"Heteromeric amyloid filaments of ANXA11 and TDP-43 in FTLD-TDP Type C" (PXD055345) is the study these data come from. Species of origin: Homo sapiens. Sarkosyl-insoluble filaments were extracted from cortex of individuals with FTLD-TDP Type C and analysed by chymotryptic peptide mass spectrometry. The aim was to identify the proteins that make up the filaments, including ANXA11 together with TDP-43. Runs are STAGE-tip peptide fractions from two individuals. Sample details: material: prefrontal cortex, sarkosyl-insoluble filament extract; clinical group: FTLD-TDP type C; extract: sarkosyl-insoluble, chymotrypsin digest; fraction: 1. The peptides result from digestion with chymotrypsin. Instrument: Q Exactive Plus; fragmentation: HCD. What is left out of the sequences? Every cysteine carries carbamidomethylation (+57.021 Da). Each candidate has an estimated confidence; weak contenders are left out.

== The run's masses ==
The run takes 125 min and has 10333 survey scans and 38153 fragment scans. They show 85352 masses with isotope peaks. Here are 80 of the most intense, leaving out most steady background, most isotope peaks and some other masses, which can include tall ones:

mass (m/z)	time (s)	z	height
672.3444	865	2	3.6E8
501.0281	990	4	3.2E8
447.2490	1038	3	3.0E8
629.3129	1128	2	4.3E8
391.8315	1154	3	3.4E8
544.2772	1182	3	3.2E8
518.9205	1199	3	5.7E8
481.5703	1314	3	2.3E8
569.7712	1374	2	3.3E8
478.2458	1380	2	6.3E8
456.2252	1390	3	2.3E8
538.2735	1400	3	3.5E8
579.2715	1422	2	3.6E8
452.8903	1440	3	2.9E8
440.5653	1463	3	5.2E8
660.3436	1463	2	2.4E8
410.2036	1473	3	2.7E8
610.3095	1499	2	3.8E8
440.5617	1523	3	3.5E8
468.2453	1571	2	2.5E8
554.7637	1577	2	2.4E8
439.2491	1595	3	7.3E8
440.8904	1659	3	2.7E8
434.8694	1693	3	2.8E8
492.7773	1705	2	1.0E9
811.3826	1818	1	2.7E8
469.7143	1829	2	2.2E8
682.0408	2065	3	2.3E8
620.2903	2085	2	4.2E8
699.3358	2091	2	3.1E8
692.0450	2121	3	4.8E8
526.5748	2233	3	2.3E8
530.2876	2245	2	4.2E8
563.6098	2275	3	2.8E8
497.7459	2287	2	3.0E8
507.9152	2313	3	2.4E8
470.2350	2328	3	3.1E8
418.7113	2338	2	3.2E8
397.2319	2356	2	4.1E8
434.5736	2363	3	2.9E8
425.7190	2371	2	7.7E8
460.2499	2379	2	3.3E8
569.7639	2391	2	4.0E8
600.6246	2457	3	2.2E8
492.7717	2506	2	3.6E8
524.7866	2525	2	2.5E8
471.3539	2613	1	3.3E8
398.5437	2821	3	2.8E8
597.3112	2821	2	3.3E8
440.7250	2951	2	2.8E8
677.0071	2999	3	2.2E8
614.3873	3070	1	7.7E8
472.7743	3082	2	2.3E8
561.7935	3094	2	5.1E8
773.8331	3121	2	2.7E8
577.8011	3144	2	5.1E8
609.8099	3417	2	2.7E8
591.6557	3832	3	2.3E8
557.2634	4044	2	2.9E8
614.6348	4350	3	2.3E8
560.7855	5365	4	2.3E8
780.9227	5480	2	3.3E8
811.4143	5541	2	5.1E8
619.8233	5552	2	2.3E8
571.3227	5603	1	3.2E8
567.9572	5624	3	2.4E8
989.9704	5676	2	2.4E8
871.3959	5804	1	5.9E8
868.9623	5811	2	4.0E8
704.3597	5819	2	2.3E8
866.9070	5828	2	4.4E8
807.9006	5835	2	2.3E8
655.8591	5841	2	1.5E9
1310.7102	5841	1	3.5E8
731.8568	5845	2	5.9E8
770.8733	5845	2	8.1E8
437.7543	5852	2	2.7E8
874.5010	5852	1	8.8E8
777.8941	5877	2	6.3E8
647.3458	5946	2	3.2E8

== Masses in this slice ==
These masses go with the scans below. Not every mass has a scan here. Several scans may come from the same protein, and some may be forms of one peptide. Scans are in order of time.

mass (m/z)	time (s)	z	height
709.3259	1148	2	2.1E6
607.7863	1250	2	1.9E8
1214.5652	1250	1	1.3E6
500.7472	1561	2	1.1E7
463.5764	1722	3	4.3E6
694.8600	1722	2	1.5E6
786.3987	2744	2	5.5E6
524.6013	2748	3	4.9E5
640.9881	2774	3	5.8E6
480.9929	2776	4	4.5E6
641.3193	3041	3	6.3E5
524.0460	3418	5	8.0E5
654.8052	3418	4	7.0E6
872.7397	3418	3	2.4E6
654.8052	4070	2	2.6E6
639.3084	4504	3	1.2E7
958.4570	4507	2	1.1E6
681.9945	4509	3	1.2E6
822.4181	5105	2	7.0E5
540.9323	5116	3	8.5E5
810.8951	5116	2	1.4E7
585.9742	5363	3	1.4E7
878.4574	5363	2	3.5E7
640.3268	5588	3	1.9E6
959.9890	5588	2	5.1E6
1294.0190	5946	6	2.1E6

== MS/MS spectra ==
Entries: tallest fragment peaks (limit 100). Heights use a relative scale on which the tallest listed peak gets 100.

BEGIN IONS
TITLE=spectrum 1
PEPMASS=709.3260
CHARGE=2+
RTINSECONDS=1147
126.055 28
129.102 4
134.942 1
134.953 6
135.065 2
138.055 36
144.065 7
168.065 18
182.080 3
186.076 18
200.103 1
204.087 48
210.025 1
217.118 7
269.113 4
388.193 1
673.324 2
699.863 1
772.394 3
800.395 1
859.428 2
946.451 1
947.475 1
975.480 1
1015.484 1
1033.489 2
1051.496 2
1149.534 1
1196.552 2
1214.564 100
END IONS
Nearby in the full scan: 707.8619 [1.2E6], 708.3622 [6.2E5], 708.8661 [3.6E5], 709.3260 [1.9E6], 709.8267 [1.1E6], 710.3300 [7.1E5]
ID: SRGSPSTVSSSY, carrying O-linked sugar of composition HexNAc1 (+203.079 Da) at an undetermined site
Certainty: strong, 90%
Runners-up: none in contention
From: Neurofilament medium polypeptide (NEFM, P07197)
Fragment assignments:
y1: 182.080
y2: 269.113
b4: 388.193
b7: 673.324
b8: 772.394
b9: 859.428
b10: 946.451
b11: 1033.489
b11-H2O: 1015.484
HexNAc fragment oxonium: 138.055
HexNAc fragment oxonium: 144.065
HexNAc-2H2O oxonium: 168.065
HexNAc-H2O oxonium: 186.076
HexNAc oxonium: 204.087
Y0: 1214.564

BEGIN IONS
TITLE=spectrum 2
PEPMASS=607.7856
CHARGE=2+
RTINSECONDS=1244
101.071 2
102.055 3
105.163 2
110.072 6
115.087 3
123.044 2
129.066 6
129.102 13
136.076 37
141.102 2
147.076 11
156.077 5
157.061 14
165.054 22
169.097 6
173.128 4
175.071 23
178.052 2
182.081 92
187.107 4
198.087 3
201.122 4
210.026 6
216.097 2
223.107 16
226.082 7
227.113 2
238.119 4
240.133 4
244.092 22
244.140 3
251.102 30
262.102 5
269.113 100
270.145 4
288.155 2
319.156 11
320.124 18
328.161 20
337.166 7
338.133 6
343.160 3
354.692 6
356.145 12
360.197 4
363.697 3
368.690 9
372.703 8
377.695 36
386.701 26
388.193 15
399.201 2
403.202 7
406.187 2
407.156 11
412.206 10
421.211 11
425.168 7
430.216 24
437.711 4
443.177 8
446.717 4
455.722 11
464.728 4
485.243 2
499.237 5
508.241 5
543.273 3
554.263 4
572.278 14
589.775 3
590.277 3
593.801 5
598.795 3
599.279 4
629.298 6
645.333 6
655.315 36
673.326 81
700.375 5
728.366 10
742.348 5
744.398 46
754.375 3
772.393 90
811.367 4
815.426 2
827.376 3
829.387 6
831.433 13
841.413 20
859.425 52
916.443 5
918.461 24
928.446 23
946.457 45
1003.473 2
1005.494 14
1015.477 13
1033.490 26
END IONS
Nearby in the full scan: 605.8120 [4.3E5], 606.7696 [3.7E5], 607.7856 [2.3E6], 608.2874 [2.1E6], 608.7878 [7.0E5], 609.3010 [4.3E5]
ID: SRGSPSTVSSSY
Certainty: very strong, 99%
Runners-up: none in contention
From: Neurofilament medium polypeptide (NEFM, P07197)
Fragment assignments:
y1: 182.081
y2: 269.113
y3: 356.145
y4: 443.177
y8: 827.376
b2: 244.140
b4: 388.193
b5: 485.243
b6: 572.278
b7: 673.326
b7^2+: 337.166
b8: 772.393
b8^2+: 386.701
b9: 859.425
b9^2+: 430.216
b10: 946.457
b11: 1033.490
y2-H2O: 251.102
y3-H2O: 338.133
y4-H2O: 425.168
b2-NH3: 227.113
b6-H2O: 554.263
b7-H2O: 655.315
b7-H2O^2+: 328.161
b8-H2O^2+: 377.695
b9-H2O: 841.413
b9-H2O^2+: 421.211
b10-H2O: 928.446
b10-H2O^2+: 464.728
b11-H2O: 1015.477
b11-H2O^2+: 508.241
a4: 360.197
a7: 645.333
a8: 744.398
a9: 831.433
a10: 918.461
a11: 1005.494
internal-SS-CO: 147.076
internal-SS-H2O: 157.061
internal-VS-H2O: 169.097
internal-TV-CO: 173.128
internal-SS: 175.071
internal-VS: 187.107
internal-TV: 201.122
internal-SSS-H2O: 244.092
internal-SSS: 262.102
internal-STV-H2O: 270.145
internal-STV: 288.155
imm(Y): 136.076

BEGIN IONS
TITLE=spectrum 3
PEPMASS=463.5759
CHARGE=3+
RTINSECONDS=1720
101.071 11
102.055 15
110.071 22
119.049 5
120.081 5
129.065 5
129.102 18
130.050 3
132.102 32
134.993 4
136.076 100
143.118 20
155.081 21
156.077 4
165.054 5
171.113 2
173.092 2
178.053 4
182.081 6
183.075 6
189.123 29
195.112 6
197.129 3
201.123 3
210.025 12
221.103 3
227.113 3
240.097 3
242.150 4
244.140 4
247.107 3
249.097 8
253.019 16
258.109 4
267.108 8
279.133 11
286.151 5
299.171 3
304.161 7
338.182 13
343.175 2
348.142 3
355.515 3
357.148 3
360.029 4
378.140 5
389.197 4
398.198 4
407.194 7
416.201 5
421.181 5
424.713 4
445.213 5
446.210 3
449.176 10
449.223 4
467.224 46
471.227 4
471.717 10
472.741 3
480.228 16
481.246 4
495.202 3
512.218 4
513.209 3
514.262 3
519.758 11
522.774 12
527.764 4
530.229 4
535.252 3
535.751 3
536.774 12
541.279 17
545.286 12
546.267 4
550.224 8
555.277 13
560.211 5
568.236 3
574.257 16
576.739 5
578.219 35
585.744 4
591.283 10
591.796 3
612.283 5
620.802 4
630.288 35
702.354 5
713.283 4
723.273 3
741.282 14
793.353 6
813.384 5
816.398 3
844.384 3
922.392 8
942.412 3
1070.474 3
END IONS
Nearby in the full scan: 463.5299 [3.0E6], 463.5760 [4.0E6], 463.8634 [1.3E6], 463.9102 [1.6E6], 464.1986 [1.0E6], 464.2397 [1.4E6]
ID: SRSNEKEQLQGL
Certainty: very strong, 99%
Runners-up: none in contention
From: Neurofilament medium polypeptide (NEFM, P07197)
Fragment assignments:
y1: 132.102
y2: 189.123
b2: 244.140
b4: 445.213
b5: 574.257
b6: 702.354
b7^2+: 416.201
b8^2+: 480.228
b9^2+: 536.774
y2-H2O: 171.113
y3-H2O: 299.171
b2-NH3: 227.113
b7-H2O: 813.384
b7-H2O^2+: 407.194
b8-H2O^2+: 471.227
b8-NH3^2+: 471.717
b9-H2O^2+: 527.764
b10-H2O^2+: 591.796
b11-NH3^2+: 620.802
imm(Q): 101.071
imm(E): 102.055

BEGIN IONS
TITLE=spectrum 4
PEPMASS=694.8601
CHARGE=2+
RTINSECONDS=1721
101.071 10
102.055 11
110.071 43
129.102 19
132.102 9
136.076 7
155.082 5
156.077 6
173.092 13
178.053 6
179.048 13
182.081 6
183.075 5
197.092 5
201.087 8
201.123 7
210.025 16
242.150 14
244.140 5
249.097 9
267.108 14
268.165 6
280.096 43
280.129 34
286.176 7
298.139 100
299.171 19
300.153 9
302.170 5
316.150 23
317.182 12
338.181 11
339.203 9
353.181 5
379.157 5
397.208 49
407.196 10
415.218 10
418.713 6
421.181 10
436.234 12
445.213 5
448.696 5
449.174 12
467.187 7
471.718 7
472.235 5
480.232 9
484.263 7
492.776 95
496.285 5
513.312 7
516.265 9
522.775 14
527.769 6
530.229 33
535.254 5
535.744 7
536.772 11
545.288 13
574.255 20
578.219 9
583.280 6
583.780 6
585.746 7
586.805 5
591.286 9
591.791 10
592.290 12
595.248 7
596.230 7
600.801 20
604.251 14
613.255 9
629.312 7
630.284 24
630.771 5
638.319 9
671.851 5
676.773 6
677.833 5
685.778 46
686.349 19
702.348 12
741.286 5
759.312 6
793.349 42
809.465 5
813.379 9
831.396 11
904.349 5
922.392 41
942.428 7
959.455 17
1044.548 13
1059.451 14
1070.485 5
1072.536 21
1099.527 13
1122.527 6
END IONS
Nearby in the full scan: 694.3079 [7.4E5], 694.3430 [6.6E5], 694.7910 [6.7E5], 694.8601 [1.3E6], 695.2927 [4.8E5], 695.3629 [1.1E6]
The same neutral mass as scan 3, at another charge and at about the same time. Shared peaks include that scan's b2, b4, b5, b6, b8^2+, b9^2+ and y1.
ID: SRSNEKEQLQGL
Certainty: very strong, 99%
Runners-up: none in contention
From: Neurofilament medium polypeptide (NEFM, P07197)
Fragment assignments:
y1: 132.102
y3: 317.182
b2: 244.140
b4: 445.213
b5: 574.255
b6: 702.348
b7: 831.396
b8: 959.455
b8^2+: 480.232
b9: 1072.536
b9^2+: 536.772
b10^2+: 600.801
b11^2+: 629.312
y3-H2O: 299.171
y3-NH3: 300.153
b7-H2O: 813.379
b7-H2O^2+: 407.196
b8-NH3: 942.428
b8-NH3^2+: 471.718
b9-H2O^2+: 527.769
b10-H2O^2+: 591.791
b10-NH3^2+: 592.290
a9: 1044.548
precursor-NH3^2+: 686.349
imm(Q): 101.071
imm(E): 102.055
Likely also present: EAEHEYYERY [z=2] - y1 182.081, b2 201.087, y2 338.181, b4 467.187, b5 596.230, y4 630.284, y5 793.349, y6 922.392, y7 1059.451

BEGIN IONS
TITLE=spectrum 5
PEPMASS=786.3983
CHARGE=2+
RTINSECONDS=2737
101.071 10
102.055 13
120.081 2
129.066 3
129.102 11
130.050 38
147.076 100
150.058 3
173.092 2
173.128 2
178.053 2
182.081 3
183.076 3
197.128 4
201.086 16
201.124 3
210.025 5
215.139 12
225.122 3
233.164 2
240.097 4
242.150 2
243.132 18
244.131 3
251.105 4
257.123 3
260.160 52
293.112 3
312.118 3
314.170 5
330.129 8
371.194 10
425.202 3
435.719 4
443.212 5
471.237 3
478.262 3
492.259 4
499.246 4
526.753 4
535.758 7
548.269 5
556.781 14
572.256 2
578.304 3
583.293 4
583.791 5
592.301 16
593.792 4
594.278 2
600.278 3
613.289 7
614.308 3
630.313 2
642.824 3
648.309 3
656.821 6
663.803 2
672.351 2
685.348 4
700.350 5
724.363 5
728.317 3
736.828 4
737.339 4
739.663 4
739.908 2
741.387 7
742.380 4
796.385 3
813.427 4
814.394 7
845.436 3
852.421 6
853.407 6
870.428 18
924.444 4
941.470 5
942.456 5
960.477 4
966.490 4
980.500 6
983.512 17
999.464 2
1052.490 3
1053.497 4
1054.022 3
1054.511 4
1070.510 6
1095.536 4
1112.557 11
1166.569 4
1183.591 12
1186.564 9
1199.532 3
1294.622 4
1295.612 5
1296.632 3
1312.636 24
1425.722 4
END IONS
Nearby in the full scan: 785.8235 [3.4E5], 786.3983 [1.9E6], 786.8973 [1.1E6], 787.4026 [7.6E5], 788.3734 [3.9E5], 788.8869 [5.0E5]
ID: LEQQNKEIEAEIQ
Certainty: very strong, 99%
Runners-up: none in contention
From: Neurofilament medium polypeptide (NEFM, P07197)
Fragment assignments:
y1: 147.076
y2: 260.160
b2: 243.132
b3: 371.194
b4: 499.246
b5: 613.289
b6: 741.387
b7: 870.428
b7^2+: 435.719
b8: 983.512
b8^2+: 492.259
b9: 1112.557
b9^2+: 556.781
b10: 1183.591
b10^2+: 592.301
b11: 1312.636
b11^2+: 656.821
b12: 1425.722
y1-H2O: 129.066
y1-NH3: 130.050
y2-H2O: 242.150
y4-NH3: 443.212
y5-NH3: 572.256
b2-H2O: 225.122
b6-NH3: 724.363
b7-H2O: 852.421
b7-NH3: 853.407
b8-NH3: 966.490
b9-NH3: 1095.536
b9-NH3^2+: 548.269
b10-NH3: 1166.569
b10-H2O^2+: 583.293
b10-NH3^2+: 583.791
b11-H2O: 1294.622
b11-NH3: 1295.612
b11-NH3^2+: 648.309
a2: 215.139
internal-EA-CO: 173.092
internal-EA-H2O: 183.076
internal-EA: 201.086
internal-QQ: 257.123
internal-EAE-H2O: 312.118
internal-IEA: 314.170
internal-EAE: 330.129
imm(Q): 101.071
imm(E): 102.055

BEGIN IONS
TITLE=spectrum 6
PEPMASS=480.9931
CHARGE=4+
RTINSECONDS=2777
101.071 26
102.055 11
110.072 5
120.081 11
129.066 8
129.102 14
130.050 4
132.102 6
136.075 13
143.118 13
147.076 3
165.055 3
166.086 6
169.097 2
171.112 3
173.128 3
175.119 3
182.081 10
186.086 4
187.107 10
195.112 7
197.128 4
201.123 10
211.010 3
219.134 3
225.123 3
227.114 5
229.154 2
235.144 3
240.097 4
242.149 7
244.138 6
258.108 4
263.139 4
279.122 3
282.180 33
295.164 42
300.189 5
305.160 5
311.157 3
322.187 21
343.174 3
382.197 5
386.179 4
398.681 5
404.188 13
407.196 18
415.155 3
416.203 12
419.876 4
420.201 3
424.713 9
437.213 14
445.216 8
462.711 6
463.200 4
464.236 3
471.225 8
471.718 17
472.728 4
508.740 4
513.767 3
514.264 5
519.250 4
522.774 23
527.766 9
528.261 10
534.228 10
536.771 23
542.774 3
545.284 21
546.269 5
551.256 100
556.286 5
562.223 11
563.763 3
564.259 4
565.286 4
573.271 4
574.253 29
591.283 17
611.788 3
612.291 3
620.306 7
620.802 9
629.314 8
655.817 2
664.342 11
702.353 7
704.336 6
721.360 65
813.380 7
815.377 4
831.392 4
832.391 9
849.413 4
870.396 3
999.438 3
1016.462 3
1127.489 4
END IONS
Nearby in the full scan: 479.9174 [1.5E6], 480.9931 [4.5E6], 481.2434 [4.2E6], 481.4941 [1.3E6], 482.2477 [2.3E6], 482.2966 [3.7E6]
Compared with scan 3, the neutral mass is about 532.24 Da heavier. The peaks in common include that scan's b2, b4, b5, b6, b7^2+ and b9^2+. Moved by the same mass: scan 3's y1 to 664.342 (y5 here), y2 to 721.360 (y6 here).
ID: SRSNEKEQLQGLNDRF
Certainty: very strong, 99%
Runners-up: none in contention
From: Neurofilament medium polypeptide (NEFM, P07197)
Fragment assignments:
y1: 166.086
y2: 322.187
y3: 437.213
y4: 551.256
y5: 664.342
y6: 721.360
y7: 849.413
b2: 244.138
b4: 445.216
b5: 574.253
b6: 702.353
b7: 831.392
b7^2+: 416.203
b9^2+: 536.771
b11^2+: 629.314
b11^3+: 419.876
y2-NH3: 305.160
y4-NH3: 534.228
y6-NH3: 704.336
y7-NH3: 832.391
b2-NH3: 227.114
b5-NH3^2+: 279.122
b7-H2O: 813.380
b7-H2O^2+: 407.196
b8-H2O^2+: 471.225
b8-NH3^2+: 471.718
b9-H2O^2+: 527.766
b9-NH3^2+: 528.261
b11-H2O^2+: 620.306
b11-NH3^2+: 620.802
internal-GL-CO: 143.118
internal-GL: 171.112
internal-QG: 186.086
internal-EQ-H2O: 240.097
internal-QL: 242.149
internal-EQ: 258.108
internal-NDR: 386.179
imm(Q): 101.071
imm(E): 102.055
imm(F): 120.081

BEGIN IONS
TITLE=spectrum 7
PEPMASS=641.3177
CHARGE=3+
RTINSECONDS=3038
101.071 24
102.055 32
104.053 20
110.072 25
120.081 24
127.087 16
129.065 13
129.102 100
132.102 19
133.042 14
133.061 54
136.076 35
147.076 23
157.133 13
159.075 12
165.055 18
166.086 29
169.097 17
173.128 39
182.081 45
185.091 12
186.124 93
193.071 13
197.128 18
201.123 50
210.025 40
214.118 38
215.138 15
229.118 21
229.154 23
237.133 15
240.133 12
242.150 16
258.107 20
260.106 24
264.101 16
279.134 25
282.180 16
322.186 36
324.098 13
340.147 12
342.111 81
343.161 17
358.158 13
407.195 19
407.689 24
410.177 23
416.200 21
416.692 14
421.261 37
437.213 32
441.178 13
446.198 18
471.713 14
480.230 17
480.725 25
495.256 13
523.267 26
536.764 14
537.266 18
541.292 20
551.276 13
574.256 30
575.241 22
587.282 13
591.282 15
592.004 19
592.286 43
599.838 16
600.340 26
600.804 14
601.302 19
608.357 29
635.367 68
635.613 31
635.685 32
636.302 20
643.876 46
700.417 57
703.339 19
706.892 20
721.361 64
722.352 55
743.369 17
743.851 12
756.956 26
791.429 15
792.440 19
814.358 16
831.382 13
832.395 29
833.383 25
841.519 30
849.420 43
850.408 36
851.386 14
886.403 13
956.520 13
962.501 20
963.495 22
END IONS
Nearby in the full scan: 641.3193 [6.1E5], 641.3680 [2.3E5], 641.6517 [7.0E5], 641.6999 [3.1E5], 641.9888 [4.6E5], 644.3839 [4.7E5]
Against scan 6, this peptide measures about 0.99 Da heavier. Shared peaks include that scan's y1, y2, y3, y6 and y7. Moved by the same mass, divided by the ion's charge: scan 6's b4 to 446.198, b5 to 575.241, b6 to 703.339, b7^2+ to 416.692, b9^2+ to 537.266.
ID: SRSN(deam)EKEQLQGLNDRF
Certainty: strong, 90%
Runners-up: none in contention
From: Neurofilament medium polypeptide (NEFM, P07197)
Fragment assignments:
y1: 166.086
y2: 322.186
y3: 437.213
y6: 721.361
y7: 849.420
y8: 962.501
b4: 446.198
b5: 575.241
b6: 703.339
b7^2+: 416.692
b8^2+: 480.725
b9^2+: 537.266
b10^2+: 601.302
b13^2+: 743.369
y14-NH3^2+: 831.382
b6-H2O^2+: 343.161
b7-H2O: 814.358
b7-H2O^2+: 407.689
b8-H2O^2+: 471.713
b10-H2O^2+: 592.286
imm(Q): 101.071
imm(E): 102.055
imm(F): 120.081

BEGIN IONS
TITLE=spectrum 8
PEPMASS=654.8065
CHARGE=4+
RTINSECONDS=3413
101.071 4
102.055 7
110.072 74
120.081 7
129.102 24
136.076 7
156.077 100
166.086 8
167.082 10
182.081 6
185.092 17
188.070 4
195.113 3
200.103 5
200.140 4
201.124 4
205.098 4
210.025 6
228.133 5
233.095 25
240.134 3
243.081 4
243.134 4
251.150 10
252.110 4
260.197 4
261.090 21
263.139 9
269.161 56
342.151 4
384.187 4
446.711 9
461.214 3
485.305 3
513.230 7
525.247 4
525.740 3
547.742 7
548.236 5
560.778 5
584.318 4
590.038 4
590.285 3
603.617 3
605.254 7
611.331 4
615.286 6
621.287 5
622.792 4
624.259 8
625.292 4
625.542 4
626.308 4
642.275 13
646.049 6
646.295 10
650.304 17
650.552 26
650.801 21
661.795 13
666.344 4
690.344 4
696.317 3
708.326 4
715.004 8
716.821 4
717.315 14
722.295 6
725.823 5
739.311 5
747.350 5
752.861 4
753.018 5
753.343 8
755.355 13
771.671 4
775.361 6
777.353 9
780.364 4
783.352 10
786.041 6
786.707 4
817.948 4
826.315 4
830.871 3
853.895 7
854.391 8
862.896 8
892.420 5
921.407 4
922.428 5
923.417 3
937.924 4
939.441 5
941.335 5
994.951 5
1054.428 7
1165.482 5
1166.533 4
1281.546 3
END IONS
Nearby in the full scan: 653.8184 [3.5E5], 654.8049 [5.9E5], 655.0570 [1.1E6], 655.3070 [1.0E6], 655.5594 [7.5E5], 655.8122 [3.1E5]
ID: EMVNHEKAQVQLDSDHLEEDIH
Certainty: very strong, 99%
Runners-up: none in contention
From: Neurofilament medium polypeptide (NEFM, P07197)
Fragment assignments:
y1: 156.077
y2: 269.161
y3: 384.187
y4: 513.230
y5: 642.275
y6: 755.355
y7: 892.420
y7^2+: 446.711
y9^2+: 547.742
y10^2+: 605.254
y11^2+: 661.795
y12^2+: 725.823
y13^2+: 775.361
y16^3+: 626.308
y18^3+: 715.004
y19^3+: 753.018
y20^3+: 786.041
b2: 261.090
b8: 939.441
b15^2+: 862.896
b16^3+: 621.287
b20^3+: 783.352
y2-H2O: 251.150
y5-H2O: 624.259
y12-H2O^2+: 716.821
y12-NH3^2+: 717.315
y14-NH3^2+: 830.871
y17-NH3^2+: 994.951
b2-H2O: 243.081
b3-H2O: 342.151
b6-H2O: 722.295
b8-H2O^2+: 461.214
b9-H2O^2+: 525.247
b9-NH3^2+: 525.740
b13-H2O^2+: 752.861
b15-H2O^2+: 853.895
b15-NH3^2+: 854.391
b16-H2O^2+: 922.428
a1: 102.055
a2: 233.095
precursor-H2O^4+: 650.304
precursor-NH3^4+: 650.552
internal-AQ: 200.103
internal-KA: 200.140
internal-QV: 228.133
internal-LE: 243.134
internal-NH: 252.110
imm(Q): 101.071
imm(H): 110.072
precursor-NH3^4+ isotope: 650.801

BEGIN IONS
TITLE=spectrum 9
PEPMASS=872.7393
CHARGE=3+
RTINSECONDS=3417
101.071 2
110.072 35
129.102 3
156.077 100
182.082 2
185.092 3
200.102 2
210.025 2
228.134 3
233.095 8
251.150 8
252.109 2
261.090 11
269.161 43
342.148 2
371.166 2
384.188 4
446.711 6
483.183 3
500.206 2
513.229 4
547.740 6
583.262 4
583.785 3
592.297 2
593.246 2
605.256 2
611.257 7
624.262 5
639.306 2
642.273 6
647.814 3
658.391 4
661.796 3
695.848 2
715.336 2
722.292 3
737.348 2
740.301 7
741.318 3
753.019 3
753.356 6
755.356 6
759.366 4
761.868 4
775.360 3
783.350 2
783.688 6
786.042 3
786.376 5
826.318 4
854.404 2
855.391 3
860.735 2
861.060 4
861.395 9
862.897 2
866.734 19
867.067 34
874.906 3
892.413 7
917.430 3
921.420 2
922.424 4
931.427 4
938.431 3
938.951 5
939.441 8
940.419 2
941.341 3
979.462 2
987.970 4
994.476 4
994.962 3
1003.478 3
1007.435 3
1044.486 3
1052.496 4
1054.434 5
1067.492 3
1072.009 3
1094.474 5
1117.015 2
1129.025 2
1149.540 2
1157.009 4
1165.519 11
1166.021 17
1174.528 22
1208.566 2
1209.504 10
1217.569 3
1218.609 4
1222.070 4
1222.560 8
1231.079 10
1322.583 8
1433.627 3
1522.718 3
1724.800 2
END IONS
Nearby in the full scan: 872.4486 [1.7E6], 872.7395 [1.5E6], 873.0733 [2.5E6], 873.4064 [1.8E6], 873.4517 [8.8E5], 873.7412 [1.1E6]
Same neutral mass as scan 8, in a different charge state and at about the same time. Shared peaks include scan 8's y7, y7^2+, y9^2+, y10^2+, y11^2+, y13^2+, y19^3+ and y20^3+.
ID: EMVNHEKAQVQLDSDHLEEDIH
Certainty: very strong, 99%
Runners-up: none in contention
From: Neurofilament medium polypeptide (NEFM, P07197)
Fragment assignments:
y1: 156.077
y2: 269.161
y3: 384.188
y4: 513.229
y5: 642.273
y6: 755.356
y7: 892.413
y7^2+: 446.711
y8: 1007.435
y9: 1094.474
y9^2+: 547.740
y10: 1209.504
y10^2+: 605.256
y11: 1322.583
y11^2+: 661.796
y13^2+: 775.360
y15^2+: 874.906
y16^2+: 938.951
y17^2+: 1003.478
y18^2+: 1072.009
y19^2+: 1129.025
y19^3+: 753.019
y20^3+: 786.042
b2: 261.090
b5: 611.257
b6: 740.301
b8: 939.441
b9: 1067.492
b10^2+: 583.785
b11^2+: 647.814
b13: 1522.718
b13^2+: 761.868
b15: 1724.800
b15^2+: 862.897
b16^2+: 931.427
b17^2+: 987.970
b18^2+: 1052.496
b19^2+: 1117.015
b20^2+: 1174.528
y2-H2O: 251.150
y5-H2O: 624.262
y6-H2O: 737.348
y12-NH3: 1433.627
y17-H2O^2+: 994.476
y17-NH3^2+: 994.962
b3-H2O: 342.148
b5-H2O: 593.246
b6-H2O: 722.292
b8-H2O: 921.420
b10-NH3: 1149.540
b11-NH3^2+: 639.306
b12-NH3^2+: 695.848
b13-NH3^2+: 753.356
b17-NH3^2+: 979.462
b20-H2O^2+: 1165.519
b20-NH3^2+: 1166.021
b21-H2O^2+: 1222.070
b21-NH3^2+: 1222.560
a2: 233.095
a5: 583.262
precursor-H2O^3+: 866.734
precursor-NH3^3+: 867.067
internal-AQ: 200.102
internal-QV: 228.134
internal-NH: 252.109
imm(Q): 101.071
imm(H): 110.072
y20^3+ isotope: 786.376

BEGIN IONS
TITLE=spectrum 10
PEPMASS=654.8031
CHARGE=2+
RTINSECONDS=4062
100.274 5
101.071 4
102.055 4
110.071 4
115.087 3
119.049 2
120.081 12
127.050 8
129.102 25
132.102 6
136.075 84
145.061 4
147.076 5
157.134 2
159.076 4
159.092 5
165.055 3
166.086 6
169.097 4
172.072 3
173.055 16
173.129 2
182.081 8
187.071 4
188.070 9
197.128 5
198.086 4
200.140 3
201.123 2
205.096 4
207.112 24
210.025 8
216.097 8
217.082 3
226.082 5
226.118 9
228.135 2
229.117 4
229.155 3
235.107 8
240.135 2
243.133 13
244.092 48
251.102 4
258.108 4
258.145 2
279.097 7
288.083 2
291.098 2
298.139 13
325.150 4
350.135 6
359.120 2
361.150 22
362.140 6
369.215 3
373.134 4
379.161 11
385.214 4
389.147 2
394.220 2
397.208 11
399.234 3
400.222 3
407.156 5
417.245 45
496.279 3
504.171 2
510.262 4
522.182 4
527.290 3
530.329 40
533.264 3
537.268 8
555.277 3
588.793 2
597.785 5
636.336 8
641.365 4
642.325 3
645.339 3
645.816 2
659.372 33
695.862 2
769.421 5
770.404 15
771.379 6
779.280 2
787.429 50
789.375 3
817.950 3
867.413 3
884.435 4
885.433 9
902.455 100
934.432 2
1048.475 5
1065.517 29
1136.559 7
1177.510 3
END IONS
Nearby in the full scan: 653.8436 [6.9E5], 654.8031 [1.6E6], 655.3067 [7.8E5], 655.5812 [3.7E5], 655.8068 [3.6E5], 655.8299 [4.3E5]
ID: GDAYDQEIREL
Certainty: very strong, 99%
Runners-up: none in contention
From: Neurofilament medium polypeptide (NEFM, P07197)
Fragment assignments:
y1: 132.102
y3: 417.245
y4: 530.329
y5: 659.372
y6: 787.429
y6^2+: 394.220
y7: 902.455
y8: 1065.517
y8^2+: 533.264
y9: 1136.559
b2: 173.055
b3: 244.092
b4: 407.156
b5: 522.182
b7: 779.280
b9: 1048.475
b10: 1177.510
y2-H2O: 243.133
y3-H2O: 399.234
y3-NH3: 400.222
y5-H2O: 641.365
y6-H2O: 769.421
y6-NH3: 770.404
y6-H2O^2+: 385.214
y7-NH3: 885.433
b3-H2O: 226.082
b4-H2O: 389.147
b5-H2O: 504.171
a2: 145.061
a3: 216.097
a4: 379.161
internal-DA-CO: 159.076
internal-DA: 187.071
internal-AY-CO: 207.112
internal-AY: 235.107
internal-YD-CO: 251.102
internal-QE: 258.108
internal-YD: 279.097
internal-DAY: 350.135
internal-DQE: 373.134
internal-QEIR: 527.290
imm(Q): 101.071
imm(E): 102.055
imm(Y): 136.075

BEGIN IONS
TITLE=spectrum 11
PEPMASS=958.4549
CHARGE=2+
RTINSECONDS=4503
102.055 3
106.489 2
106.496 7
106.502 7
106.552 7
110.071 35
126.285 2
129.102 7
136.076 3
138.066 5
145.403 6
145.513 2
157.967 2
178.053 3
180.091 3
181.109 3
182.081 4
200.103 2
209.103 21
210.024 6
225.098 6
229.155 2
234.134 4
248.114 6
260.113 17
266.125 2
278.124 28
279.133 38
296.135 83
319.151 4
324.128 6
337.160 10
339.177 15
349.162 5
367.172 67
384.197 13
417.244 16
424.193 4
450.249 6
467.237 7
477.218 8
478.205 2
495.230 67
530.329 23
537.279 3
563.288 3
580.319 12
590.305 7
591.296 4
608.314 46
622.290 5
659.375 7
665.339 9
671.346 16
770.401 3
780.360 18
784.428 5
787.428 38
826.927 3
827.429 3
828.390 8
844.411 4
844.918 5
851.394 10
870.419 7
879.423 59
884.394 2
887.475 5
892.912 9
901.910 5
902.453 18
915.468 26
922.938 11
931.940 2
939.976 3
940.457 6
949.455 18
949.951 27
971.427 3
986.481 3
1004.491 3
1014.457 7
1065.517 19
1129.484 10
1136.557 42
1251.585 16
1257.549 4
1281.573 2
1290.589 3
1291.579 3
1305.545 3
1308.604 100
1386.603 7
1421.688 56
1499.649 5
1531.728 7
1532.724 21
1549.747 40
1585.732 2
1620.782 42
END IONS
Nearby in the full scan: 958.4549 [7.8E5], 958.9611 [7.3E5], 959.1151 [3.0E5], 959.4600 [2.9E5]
Against scan 10, this peptide measures about 607.30 Da heavier. Recurring here: scan 10's y3, y4, y5, y6, y7, y8 and y9. Shifted by that mass: scan 10's b2 to 780.360 (b8 here), b3 to 851.394 (b9 here), b4 to 1014.457 (b10 here), b5 to 1129.484 (b11 here).
ID: ASHAQLGDAYDQEIREL
Certainty: very strong, 99%
Runners-up: none in contention
From: Neurofilament medium polypeptide (NEFM, P07197)
Fragment assignments:
y3: 417.244
y4: 530.329
y5: 659.375
y6: 787.428
y7: 902.453
y8: 1065.517
y9: 1136.557
y10: 1251.585
y11: 1308.604
y12: 1421.688
y13: 1549.747
y14: 1620.782
y15^2+: 879.423
y16^2+: 922.938
b3: 296.135
b4: 367.172
b5: 495.230
b6: 608.314
b7: 665.339
b8: 780.360
b9: 851.394
b10: 1014.457
b11: 1129.484
b12: 1257.549
b15^2+: 828.390
b16^2+: 892.912
y6-NH3: 770.401
y11-H2O: 1290.589
y11-NH3: 1291.579
y13-H2O: 1531.728
y13-NH3: 1532.724
y15-H2O^2+: 870.419
b3-H2O: 278.124
b4-H2O: 349.162
b5-H2O: 477.218
b5-NH3: 478.205
b6-H2O: 590.305
b16-NH3^2+: 884.394
a4: 339.177
a5: 467.237
a6: 580.319
precursor-H2O^2+: 949.455
precursor-NH3^2+: 949.951
internal-HA-CO: 181.109
internal-AQ: 200.103
internal-HA: 209.103
internal-SH: 225.098
internal-HAQ: 337.160
internal-SHAQ: 424.193
imm(E): 102.055
imm(H): 110.071
imm(Y): 136.076

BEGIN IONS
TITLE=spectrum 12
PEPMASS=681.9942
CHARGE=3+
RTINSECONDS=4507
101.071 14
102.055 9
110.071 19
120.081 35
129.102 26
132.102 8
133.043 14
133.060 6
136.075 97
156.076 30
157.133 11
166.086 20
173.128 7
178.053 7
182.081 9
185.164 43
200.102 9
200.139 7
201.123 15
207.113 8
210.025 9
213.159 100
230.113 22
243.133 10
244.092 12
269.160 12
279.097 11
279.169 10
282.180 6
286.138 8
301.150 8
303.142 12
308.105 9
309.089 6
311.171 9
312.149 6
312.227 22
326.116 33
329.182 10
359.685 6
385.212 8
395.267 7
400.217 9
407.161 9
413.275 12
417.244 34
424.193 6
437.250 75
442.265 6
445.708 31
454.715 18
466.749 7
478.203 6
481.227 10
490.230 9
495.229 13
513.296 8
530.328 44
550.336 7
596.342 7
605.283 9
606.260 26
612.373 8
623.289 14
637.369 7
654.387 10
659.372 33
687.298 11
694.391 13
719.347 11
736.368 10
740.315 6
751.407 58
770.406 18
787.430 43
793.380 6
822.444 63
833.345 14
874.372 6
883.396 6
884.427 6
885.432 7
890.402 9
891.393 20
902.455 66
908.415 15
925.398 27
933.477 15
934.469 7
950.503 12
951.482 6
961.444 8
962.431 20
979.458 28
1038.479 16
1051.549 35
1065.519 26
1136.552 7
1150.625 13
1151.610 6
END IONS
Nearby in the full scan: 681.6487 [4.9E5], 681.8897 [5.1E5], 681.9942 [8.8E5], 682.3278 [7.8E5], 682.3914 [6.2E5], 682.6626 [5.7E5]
Against scan 11, this peptide measures about 128.07 Da heavier. The peaks in common include scan 11's y3, y4, y5, y6, y7, y8 and y9. Moved by the same mass: that scan's b3 to 424.193 (b4 here), b4 to 495.229 (b5 here), b5 to 623.289 (b6 here), b6 to 736.368 (b7 here), b8 to 908.415 (b9 here).
ID: QASHAQLGDAYDQEIREL
Certainty: very strong, 99%
Runners-up: none in contention
From: Neurofilament medium polypeptide (NEFM, P07197)
Fragment assignments:
y1: 132.102
y3: 417.244
y4: 530.328
y5: 659.372
y6: 787.430
y7: 902.455
y8: 1065.519
y9: 1136.552
b2: 200.102
b4: 424.193
b5: 495.229
b6: 623.289
b6^2+: 312.149
b7: 736.368
b9: 908.415
b9^2+: 454.715
b10: 979.458
b10^2+: 490.230
y2-H2O: 243.133
y3-NH3: 400.217
y6-NH3: 770.406
y6-H2O^2+: 385.212
y7-NH3: 885.432
b5-NH3: 478.203
b6-H2O: 605.283
b6-NH3: 606.260
b6-H2O^2+: 303.142
b7-NH3: 719.347
b7-H2O^2+: 359.685
b9-H2O: 890.402
b9-NH3: 891.393
b9-H2O^2+: 445.708
b10-H2O: 961.444
b10-NH3: 962.431
b10-H2O^2+: 481.227
a1: 101.071
internal-DQ: 244.092
internal-YD: 279.097
internal-LGD: 286.138
imm(E): 102.055
imm(H): 110.071
imm(Y): 136.075

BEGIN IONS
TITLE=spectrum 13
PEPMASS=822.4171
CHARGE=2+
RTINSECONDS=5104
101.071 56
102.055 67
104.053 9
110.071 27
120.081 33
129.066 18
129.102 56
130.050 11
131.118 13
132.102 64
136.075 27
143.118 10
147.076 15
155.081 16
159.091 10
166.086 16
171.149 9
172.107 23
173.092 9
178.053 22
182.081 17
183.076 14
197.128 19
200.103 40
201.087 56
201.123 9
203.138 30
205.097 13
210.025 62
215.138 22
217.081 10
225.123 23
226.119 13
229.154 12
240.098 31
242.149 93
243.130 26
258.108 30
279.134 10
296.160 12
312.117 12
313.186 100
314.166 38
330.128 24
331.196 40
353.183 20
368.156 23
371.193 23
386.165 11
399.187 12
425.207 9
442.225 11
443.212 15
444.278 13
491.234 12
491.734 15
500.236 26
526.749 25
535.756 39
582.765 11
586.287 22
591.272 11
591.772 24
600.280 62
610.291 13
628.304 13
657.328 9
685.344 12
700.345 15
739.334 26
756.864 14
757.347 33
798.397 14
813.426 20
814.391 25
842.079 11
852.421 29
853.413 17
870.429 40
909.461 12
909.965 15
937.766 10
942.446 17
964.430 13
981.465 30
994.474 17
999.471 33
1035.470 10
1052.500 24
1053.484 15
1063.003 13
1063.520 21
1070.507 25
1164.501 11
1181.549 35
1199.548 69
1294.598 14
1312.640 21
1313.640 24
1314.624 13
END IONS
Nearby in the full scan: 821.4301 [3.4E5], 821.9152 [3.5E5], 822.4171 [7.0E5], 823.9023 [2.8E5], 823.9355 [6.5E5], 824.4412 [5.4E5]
ID: EQQNKEIEAEIQAL with an M+1 precursor
Certainty: very strong, 99%
Runners-up: none in contention
From: Neurofilament medium polypeptide (NEFM, P07197)
Fragment assignments:
y1: 132.102
y2: 203.138
y3: 331.196
y4: 444.278
b2: 258.108
b3: 386.165
b5: 628.304
b6: 757.347
b7: 870.429
b8: 999.471
b8^2+: 500.236
b9: 1070.507
b9^2+: 535.756
b10: 1199.548
b10^2+: 600.280
b11: 1312.640
y3-H2O: 313.186
y3-NH3: 314.166
b2-H2O: 240.098
b3-H2O: 368.156
b5-H2O: 610.291
b6-H2O: 739.334
b7-H2O: 852.421
b7-NH3: 853.413
b8-H2O: 981.465
b8-H2O^2+: 491.234
b9-H2O: 1052.500
b9-NH3: 1053.484
b9-H2O^2+: 526.749
b10-H2O: 1181.549
b10-H2O^2+: 591.272
b10-NH3^2+: 591.772
a1: 102.055
internal-QA-CO: 172.107
internal-EA-CO: 173.092
internal-EA-H2O: 183.076
internal-QA: 200.103
internal-EA: 201.087
internal-IQ: 242.149
internal-EAE-H2O: 312.117
internal-EAE: 330.128
internal-EIQ-H2O: 353.183
internal-EIQ: 371.193
internal-AEIQ: 442.225
internal-EIEA: 443.212
imm(Q): 101.071
b8-H2O^2+ isotope: 491.734
b11 isotope: 1313.640

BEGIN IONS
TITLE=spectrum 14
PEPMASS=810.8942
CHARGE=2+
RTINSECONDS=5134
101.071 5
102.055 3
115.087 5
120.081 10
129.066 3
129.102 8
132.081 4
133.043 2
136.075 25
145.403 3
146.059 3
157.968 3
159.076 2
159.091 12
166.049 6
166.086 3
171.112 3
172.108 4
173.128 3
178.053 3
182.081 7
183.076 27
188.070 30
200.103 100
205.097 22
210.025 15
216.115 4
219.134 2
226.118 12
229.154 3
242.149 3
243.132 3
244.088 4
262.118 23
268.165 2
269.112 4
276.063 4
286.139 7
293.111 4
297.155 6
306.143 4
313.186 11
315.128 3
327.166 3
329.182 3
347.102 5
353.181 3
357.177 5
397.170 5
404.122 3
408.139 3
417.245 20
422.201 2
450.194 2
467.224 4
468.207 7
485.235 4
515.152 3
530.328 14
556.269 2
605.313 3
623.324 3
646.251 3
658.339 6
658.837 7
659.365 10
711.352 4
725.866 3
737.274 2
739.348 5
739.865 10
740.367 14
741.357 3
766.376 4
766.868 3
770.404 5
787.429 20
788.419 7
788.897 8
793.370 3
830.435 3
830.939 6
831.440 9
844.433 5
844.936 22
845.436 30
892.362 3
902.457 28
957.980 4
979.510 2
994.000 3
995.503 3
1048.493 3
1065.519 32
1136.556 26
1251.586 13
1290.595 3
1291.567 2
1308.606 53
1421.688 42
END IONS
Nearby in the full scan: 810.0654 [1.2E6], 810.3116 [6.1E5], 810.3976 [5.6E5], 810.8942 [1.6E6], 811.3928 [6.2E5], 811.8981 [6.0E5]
Against scan 11, this peptide measures about 295.12 Da lighter. Shared peaks include scan 11's y5, y6, y7, y8, y9, y10, y11 and y12. Moved by the same mass: scan 11's b5 to 200.103 (b2 here), b6 to 313.186 (b3 here), b8 to 485.235 (b5 here), b9 to 556.269 (b6 here).
ID: AQLGDAYDQEIREL
Certainty: very strong, 99%
Runners-up: none in contention
From: Neurofilament medium polypeptide (NEFM, P07197)
Fragment assignments:
y3: 417.245
y4: 530.328
y5: 659.365
y6: 787.429
y7: 902.457
y8: 1065.519
y9: 1136.556
y10: 1251.586
y11: 1308.606
y12: 1421.688
y12^2+: 711.352
b2: 200.103
b3: 313.186
b5: 485.235
b6: 556.269
y2-H2O: 243.132
y6-NH3: 770.404
y8-NH3: 1048.493
y11-H2O: 1290.595
y11-NH3: 1291.567
y13-H2O^2+: 766.376
y13-NH3^2+: 766.868
b2-NH3: 183.076
b4-NH3: 353.181
b5-H2O: 467.224
b5-NH3: 468.207
a2: 172.108
internal-LG: 171.112
internal-QL: 242.149
internal-LGD: 286.139
internal-LGDA: 357.177
imm(Q): 101.071
imm(E): 102.055
imm(Y): 136.075

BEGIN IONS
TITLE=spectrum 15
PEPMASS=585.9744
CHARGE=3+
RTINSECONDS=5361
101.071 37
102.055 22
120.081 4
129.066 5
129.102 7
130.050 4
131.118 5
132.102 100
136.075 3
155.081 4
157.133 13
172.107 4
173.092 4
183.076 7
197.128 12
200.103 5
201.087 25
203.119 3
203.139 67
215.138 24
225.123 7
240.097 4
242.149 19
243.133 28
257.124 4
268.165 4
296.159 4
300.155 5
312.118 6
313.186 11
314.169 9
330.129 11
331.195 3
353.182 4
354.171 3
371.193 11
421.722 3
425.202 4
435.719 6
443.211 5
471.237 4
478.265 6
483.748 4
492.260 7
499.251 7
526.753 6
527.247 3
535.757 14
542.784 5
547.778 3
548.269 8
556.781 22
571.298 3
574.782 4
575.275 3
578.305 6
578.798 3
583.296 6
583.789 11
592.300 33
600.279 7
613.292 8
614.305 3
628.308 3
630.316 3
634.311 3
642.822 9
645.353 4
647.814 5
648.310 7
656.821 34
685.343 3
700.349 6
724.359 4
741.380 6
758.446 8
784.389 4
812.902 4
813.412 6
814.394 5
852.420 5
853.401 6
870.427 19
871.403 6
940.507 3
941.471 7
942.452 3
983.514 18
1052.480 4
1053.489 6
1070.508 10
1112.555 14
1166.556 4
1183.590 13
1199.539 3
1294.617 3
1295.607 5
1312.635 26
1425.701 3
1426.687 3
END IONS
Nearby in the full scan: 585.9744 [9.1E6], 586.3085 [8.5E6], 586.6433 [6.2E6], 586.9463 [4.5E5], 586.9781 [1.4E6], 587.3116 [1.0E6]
Against scan 5, this peptide measures about 184.12 Da heavier. The peaks in common include that scan's b8, b8^2+, b9, b9^2+, b10, b10^2+, b11 and b11^2+. Moved by the same mass: scan 5's y1 to 331.195 (y3 here).
ID: LEQQNKEIEAEIQAL
Certainty: very strong, 99%
Runners-up: none in contention
From: Neurofilament medium polypeptide (NEFM, P07197)
Fragment assignments:
y1: 132.102
y2: 203.139
y3: 331.195
b2: 243.133
b3: 371.193
b4: 499.251
b5: 613.292
b6: 741.380
b7: 870.427
b7^2+: 435.719
b8: 983.514
b8^2+: 492.260
b9: 1112.555
b9^2+: 556.781
b10: 1183.590
b10^2+: 592.300
b11: 1312.635
b11^2+: 656.821
y3-H2O: 313.186
y3-NH3: 314.169
b2-H2O: 225.123
b3-H2O: 353.182
b6-NH3: 724.359
b7-H2O: 852.420
b7-NH3: 853.401
b8-NH3^2+: 483.748
b9-H2O^2+: 547.778
b9-NH3^2+: 548.269
b10-NH3: 1166.556
b10-H2O^2+: 583.296
b10-NH3^2+: 583.789
b11-H2O: 1294.617
b11-NH3: 1295.607
b11-H2O^2+: 647.814
b11-NH3^2+: 648.310
a2: 215.138
internal-QA-CO: 172.107
internal-EA-CO: 173.092
internal-EA-H2O: 183.076
internal-QA: 200.103
internal-EA: 201.087
internal-IQ: 242.149
internal-QQ: 257.124
internal-EAE-H2O: 312.118
internal-EAE: 330.129
internal-EIEA: 443.211
imm(Q): 101.071
imm(E): 102.055

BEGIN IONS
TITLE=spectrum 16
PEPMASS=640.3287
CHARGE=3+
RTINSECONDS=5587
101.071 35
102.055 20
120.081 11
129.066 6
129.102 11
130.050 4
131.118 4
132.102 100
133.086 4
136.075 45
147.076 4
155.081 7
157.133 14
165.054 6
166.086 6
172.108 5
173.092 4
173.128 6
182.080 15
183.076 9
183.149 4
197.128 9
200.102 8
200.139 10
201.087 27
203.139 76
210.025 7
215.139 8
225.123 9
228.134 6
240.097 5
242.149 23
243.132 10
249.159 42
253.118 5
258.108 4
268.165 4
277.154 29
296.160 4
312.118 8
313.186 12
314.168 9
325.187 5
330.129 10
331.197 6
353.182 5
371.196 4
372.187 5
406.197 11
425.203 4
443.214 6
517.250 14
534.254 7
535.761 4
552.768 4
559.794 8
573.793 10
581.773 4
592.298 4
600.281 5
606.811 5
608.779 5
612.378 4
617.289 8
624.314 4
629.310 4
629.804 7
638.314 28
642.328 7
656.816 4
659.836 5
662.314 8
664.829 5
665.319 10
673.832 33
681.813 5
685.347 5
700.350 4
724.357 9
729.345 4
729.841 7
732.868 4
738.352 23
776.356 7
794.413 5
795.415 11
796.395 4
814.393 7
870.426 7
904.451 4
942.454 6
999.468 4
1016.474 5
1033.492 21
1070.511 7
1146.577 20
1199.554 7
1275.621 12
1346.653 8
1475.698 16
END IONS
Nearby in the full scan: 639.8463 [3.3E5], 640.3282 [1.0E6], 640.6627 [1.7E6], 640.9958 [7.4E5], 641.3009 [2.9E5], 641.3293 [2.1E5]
Compared with scan 15, the neutral mass is about 163.06 Da heavier. The peaks in common include that scan's y1, y2 and y3. Moved by the same mass: that scan's b2 to 406.197 (b3 here), b3 to 534.254 (b4 here), b4 to 662.314 (b5 here), b5 to 776.356 (b6 here), b6 to 904.451 (b7 here).
ID: YLEQQNKEIEAEIQAL
Certainty: very strong, 99%
Runners-up: none in contention
From: Neurofilament medium polypeptide (NEFM, P07197)
Fragment assignments:
y1: 132.102
y2: 203.139
y3: 331.197
b2: 277.154
b3: 406.197
b4: 534.254
b5: 662.314
b6: 776.356
b7: 904.451
b8: 1033.492
b8^2+: 517.250
b9: 1146.577
b9^2+: 573.793
b10: 1275.621
b10^2+: 638.314
b11: 1346.653
b11^2+: 673.832
b12: 1475.698
b12^2+: 738.352
y3-H2O: 313.186
y3-NH3: 314.168
b8-NH3: 1016.474
b10-H2O^2+: 629.310
b10-NH3^2+: 629.804
b11-H2O^2+: 664.829
b11-NH3^2+: 665.319
b12-H2O^2+: 729.345
b12-NH3^2+: 729.841
a2: 249.159
internal-QA-CO: 172.108
internal-EA-CO: 173.092
internal-EA-H2O: 183.076
internal-QA: 200.102
internal-EA: 201.087
internal-LE-CO: 215.139
internal-LE-H2O: 225.123
internal-EQ-H2O: 240.097
internal-IQ: 242.149
internal-LE: 243.132
internal-EQ: 258.108
internal-EAE-H2O: 312.118
internal-EAE: 330.129
internal-NKE: 372.187
internal-EIEA: 443.214
imm(Q): 101.071
imm(E): 102.055
imm(Y): 136.075

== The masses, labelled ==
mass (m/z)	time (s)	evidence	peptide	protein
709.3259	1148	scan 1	SRGSPSTVSSSY with O-linked sugar of composition HexNAc1 (+203.079 Da) (unlocalised)	NEFM
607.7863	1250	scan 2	SRGSPSTVSSSY	NEFM
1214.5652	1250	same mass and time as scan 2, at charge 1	SRGSPSTVSSSY	NEFM
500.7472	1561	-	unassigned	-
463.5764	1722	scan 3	SRSNEKEQLQGL	NEFM
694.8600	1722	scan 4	SRSNEKEQLQGL	NEFM
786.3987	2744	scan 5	LEQQNKEIEAEIQ	NEFM
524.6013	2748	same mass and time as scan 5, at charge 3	LEQQNKEIEAEIQ	NEFM
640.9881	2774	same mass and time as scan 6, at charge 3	SRSNEKEQLQGLNDRF	NEFM
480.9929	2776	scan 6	SRSNEKEQLQGLNDRF	NEFM
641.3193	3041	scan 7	SRSN(deam)EKEQLQGLNDRF	NEFM
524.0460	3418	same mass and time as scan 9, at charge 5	EMVNHEKAQVQLDSDHLEEDIH	NEFM
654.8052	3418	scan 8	EMVNHEKAQVQLDSDHLEEDIH	NEFM
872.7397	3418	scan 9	EMVNHEKAQVQLDSDHLEEDIH	NEFM
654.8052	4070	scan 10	GDAYDQEIREL	NEFM
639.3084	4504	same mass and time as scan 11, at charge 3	ASHAQLGDAYDQEIREL	NEFM
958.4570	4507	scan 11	ASHAQLGDAYDQEIREL	NEFM
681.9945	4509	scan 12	QASHAQLGDAYDQEIREL	NEFM
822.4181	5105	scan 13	EQQNKEIEAEIQAL with an M+1 precursor	NEFM
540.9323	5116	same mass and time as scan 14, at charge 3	AQLGDAYDQEIREL	NEFM
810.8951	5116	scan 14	AQLGDAYDQEIREL	NEFM
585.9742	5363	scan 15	LEQQNKEIEAEIQAL	NEFM
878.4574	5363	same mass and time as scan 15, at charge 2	LEQQNKEIEAEIQAL	NEFM
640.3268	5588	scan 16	YLEQQNKEIEAEIQAL	NEFM
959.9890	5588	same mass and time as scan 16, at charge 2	YLEQQNKEIEAEIQAL	NEFM
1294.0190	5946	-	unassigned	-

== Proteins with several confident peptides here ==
- Scans 1, 2, 3, 4, 5, 6, 7, 8, 9, 10, 11, 12, 13, 14, 15 and 16: 12 peptides of Neurofilament medium polypeptide (NEFM, P07197). These scans cover residues 41-52, 97-112, 121-136, 140-157 and 162-183 of its 916 residues.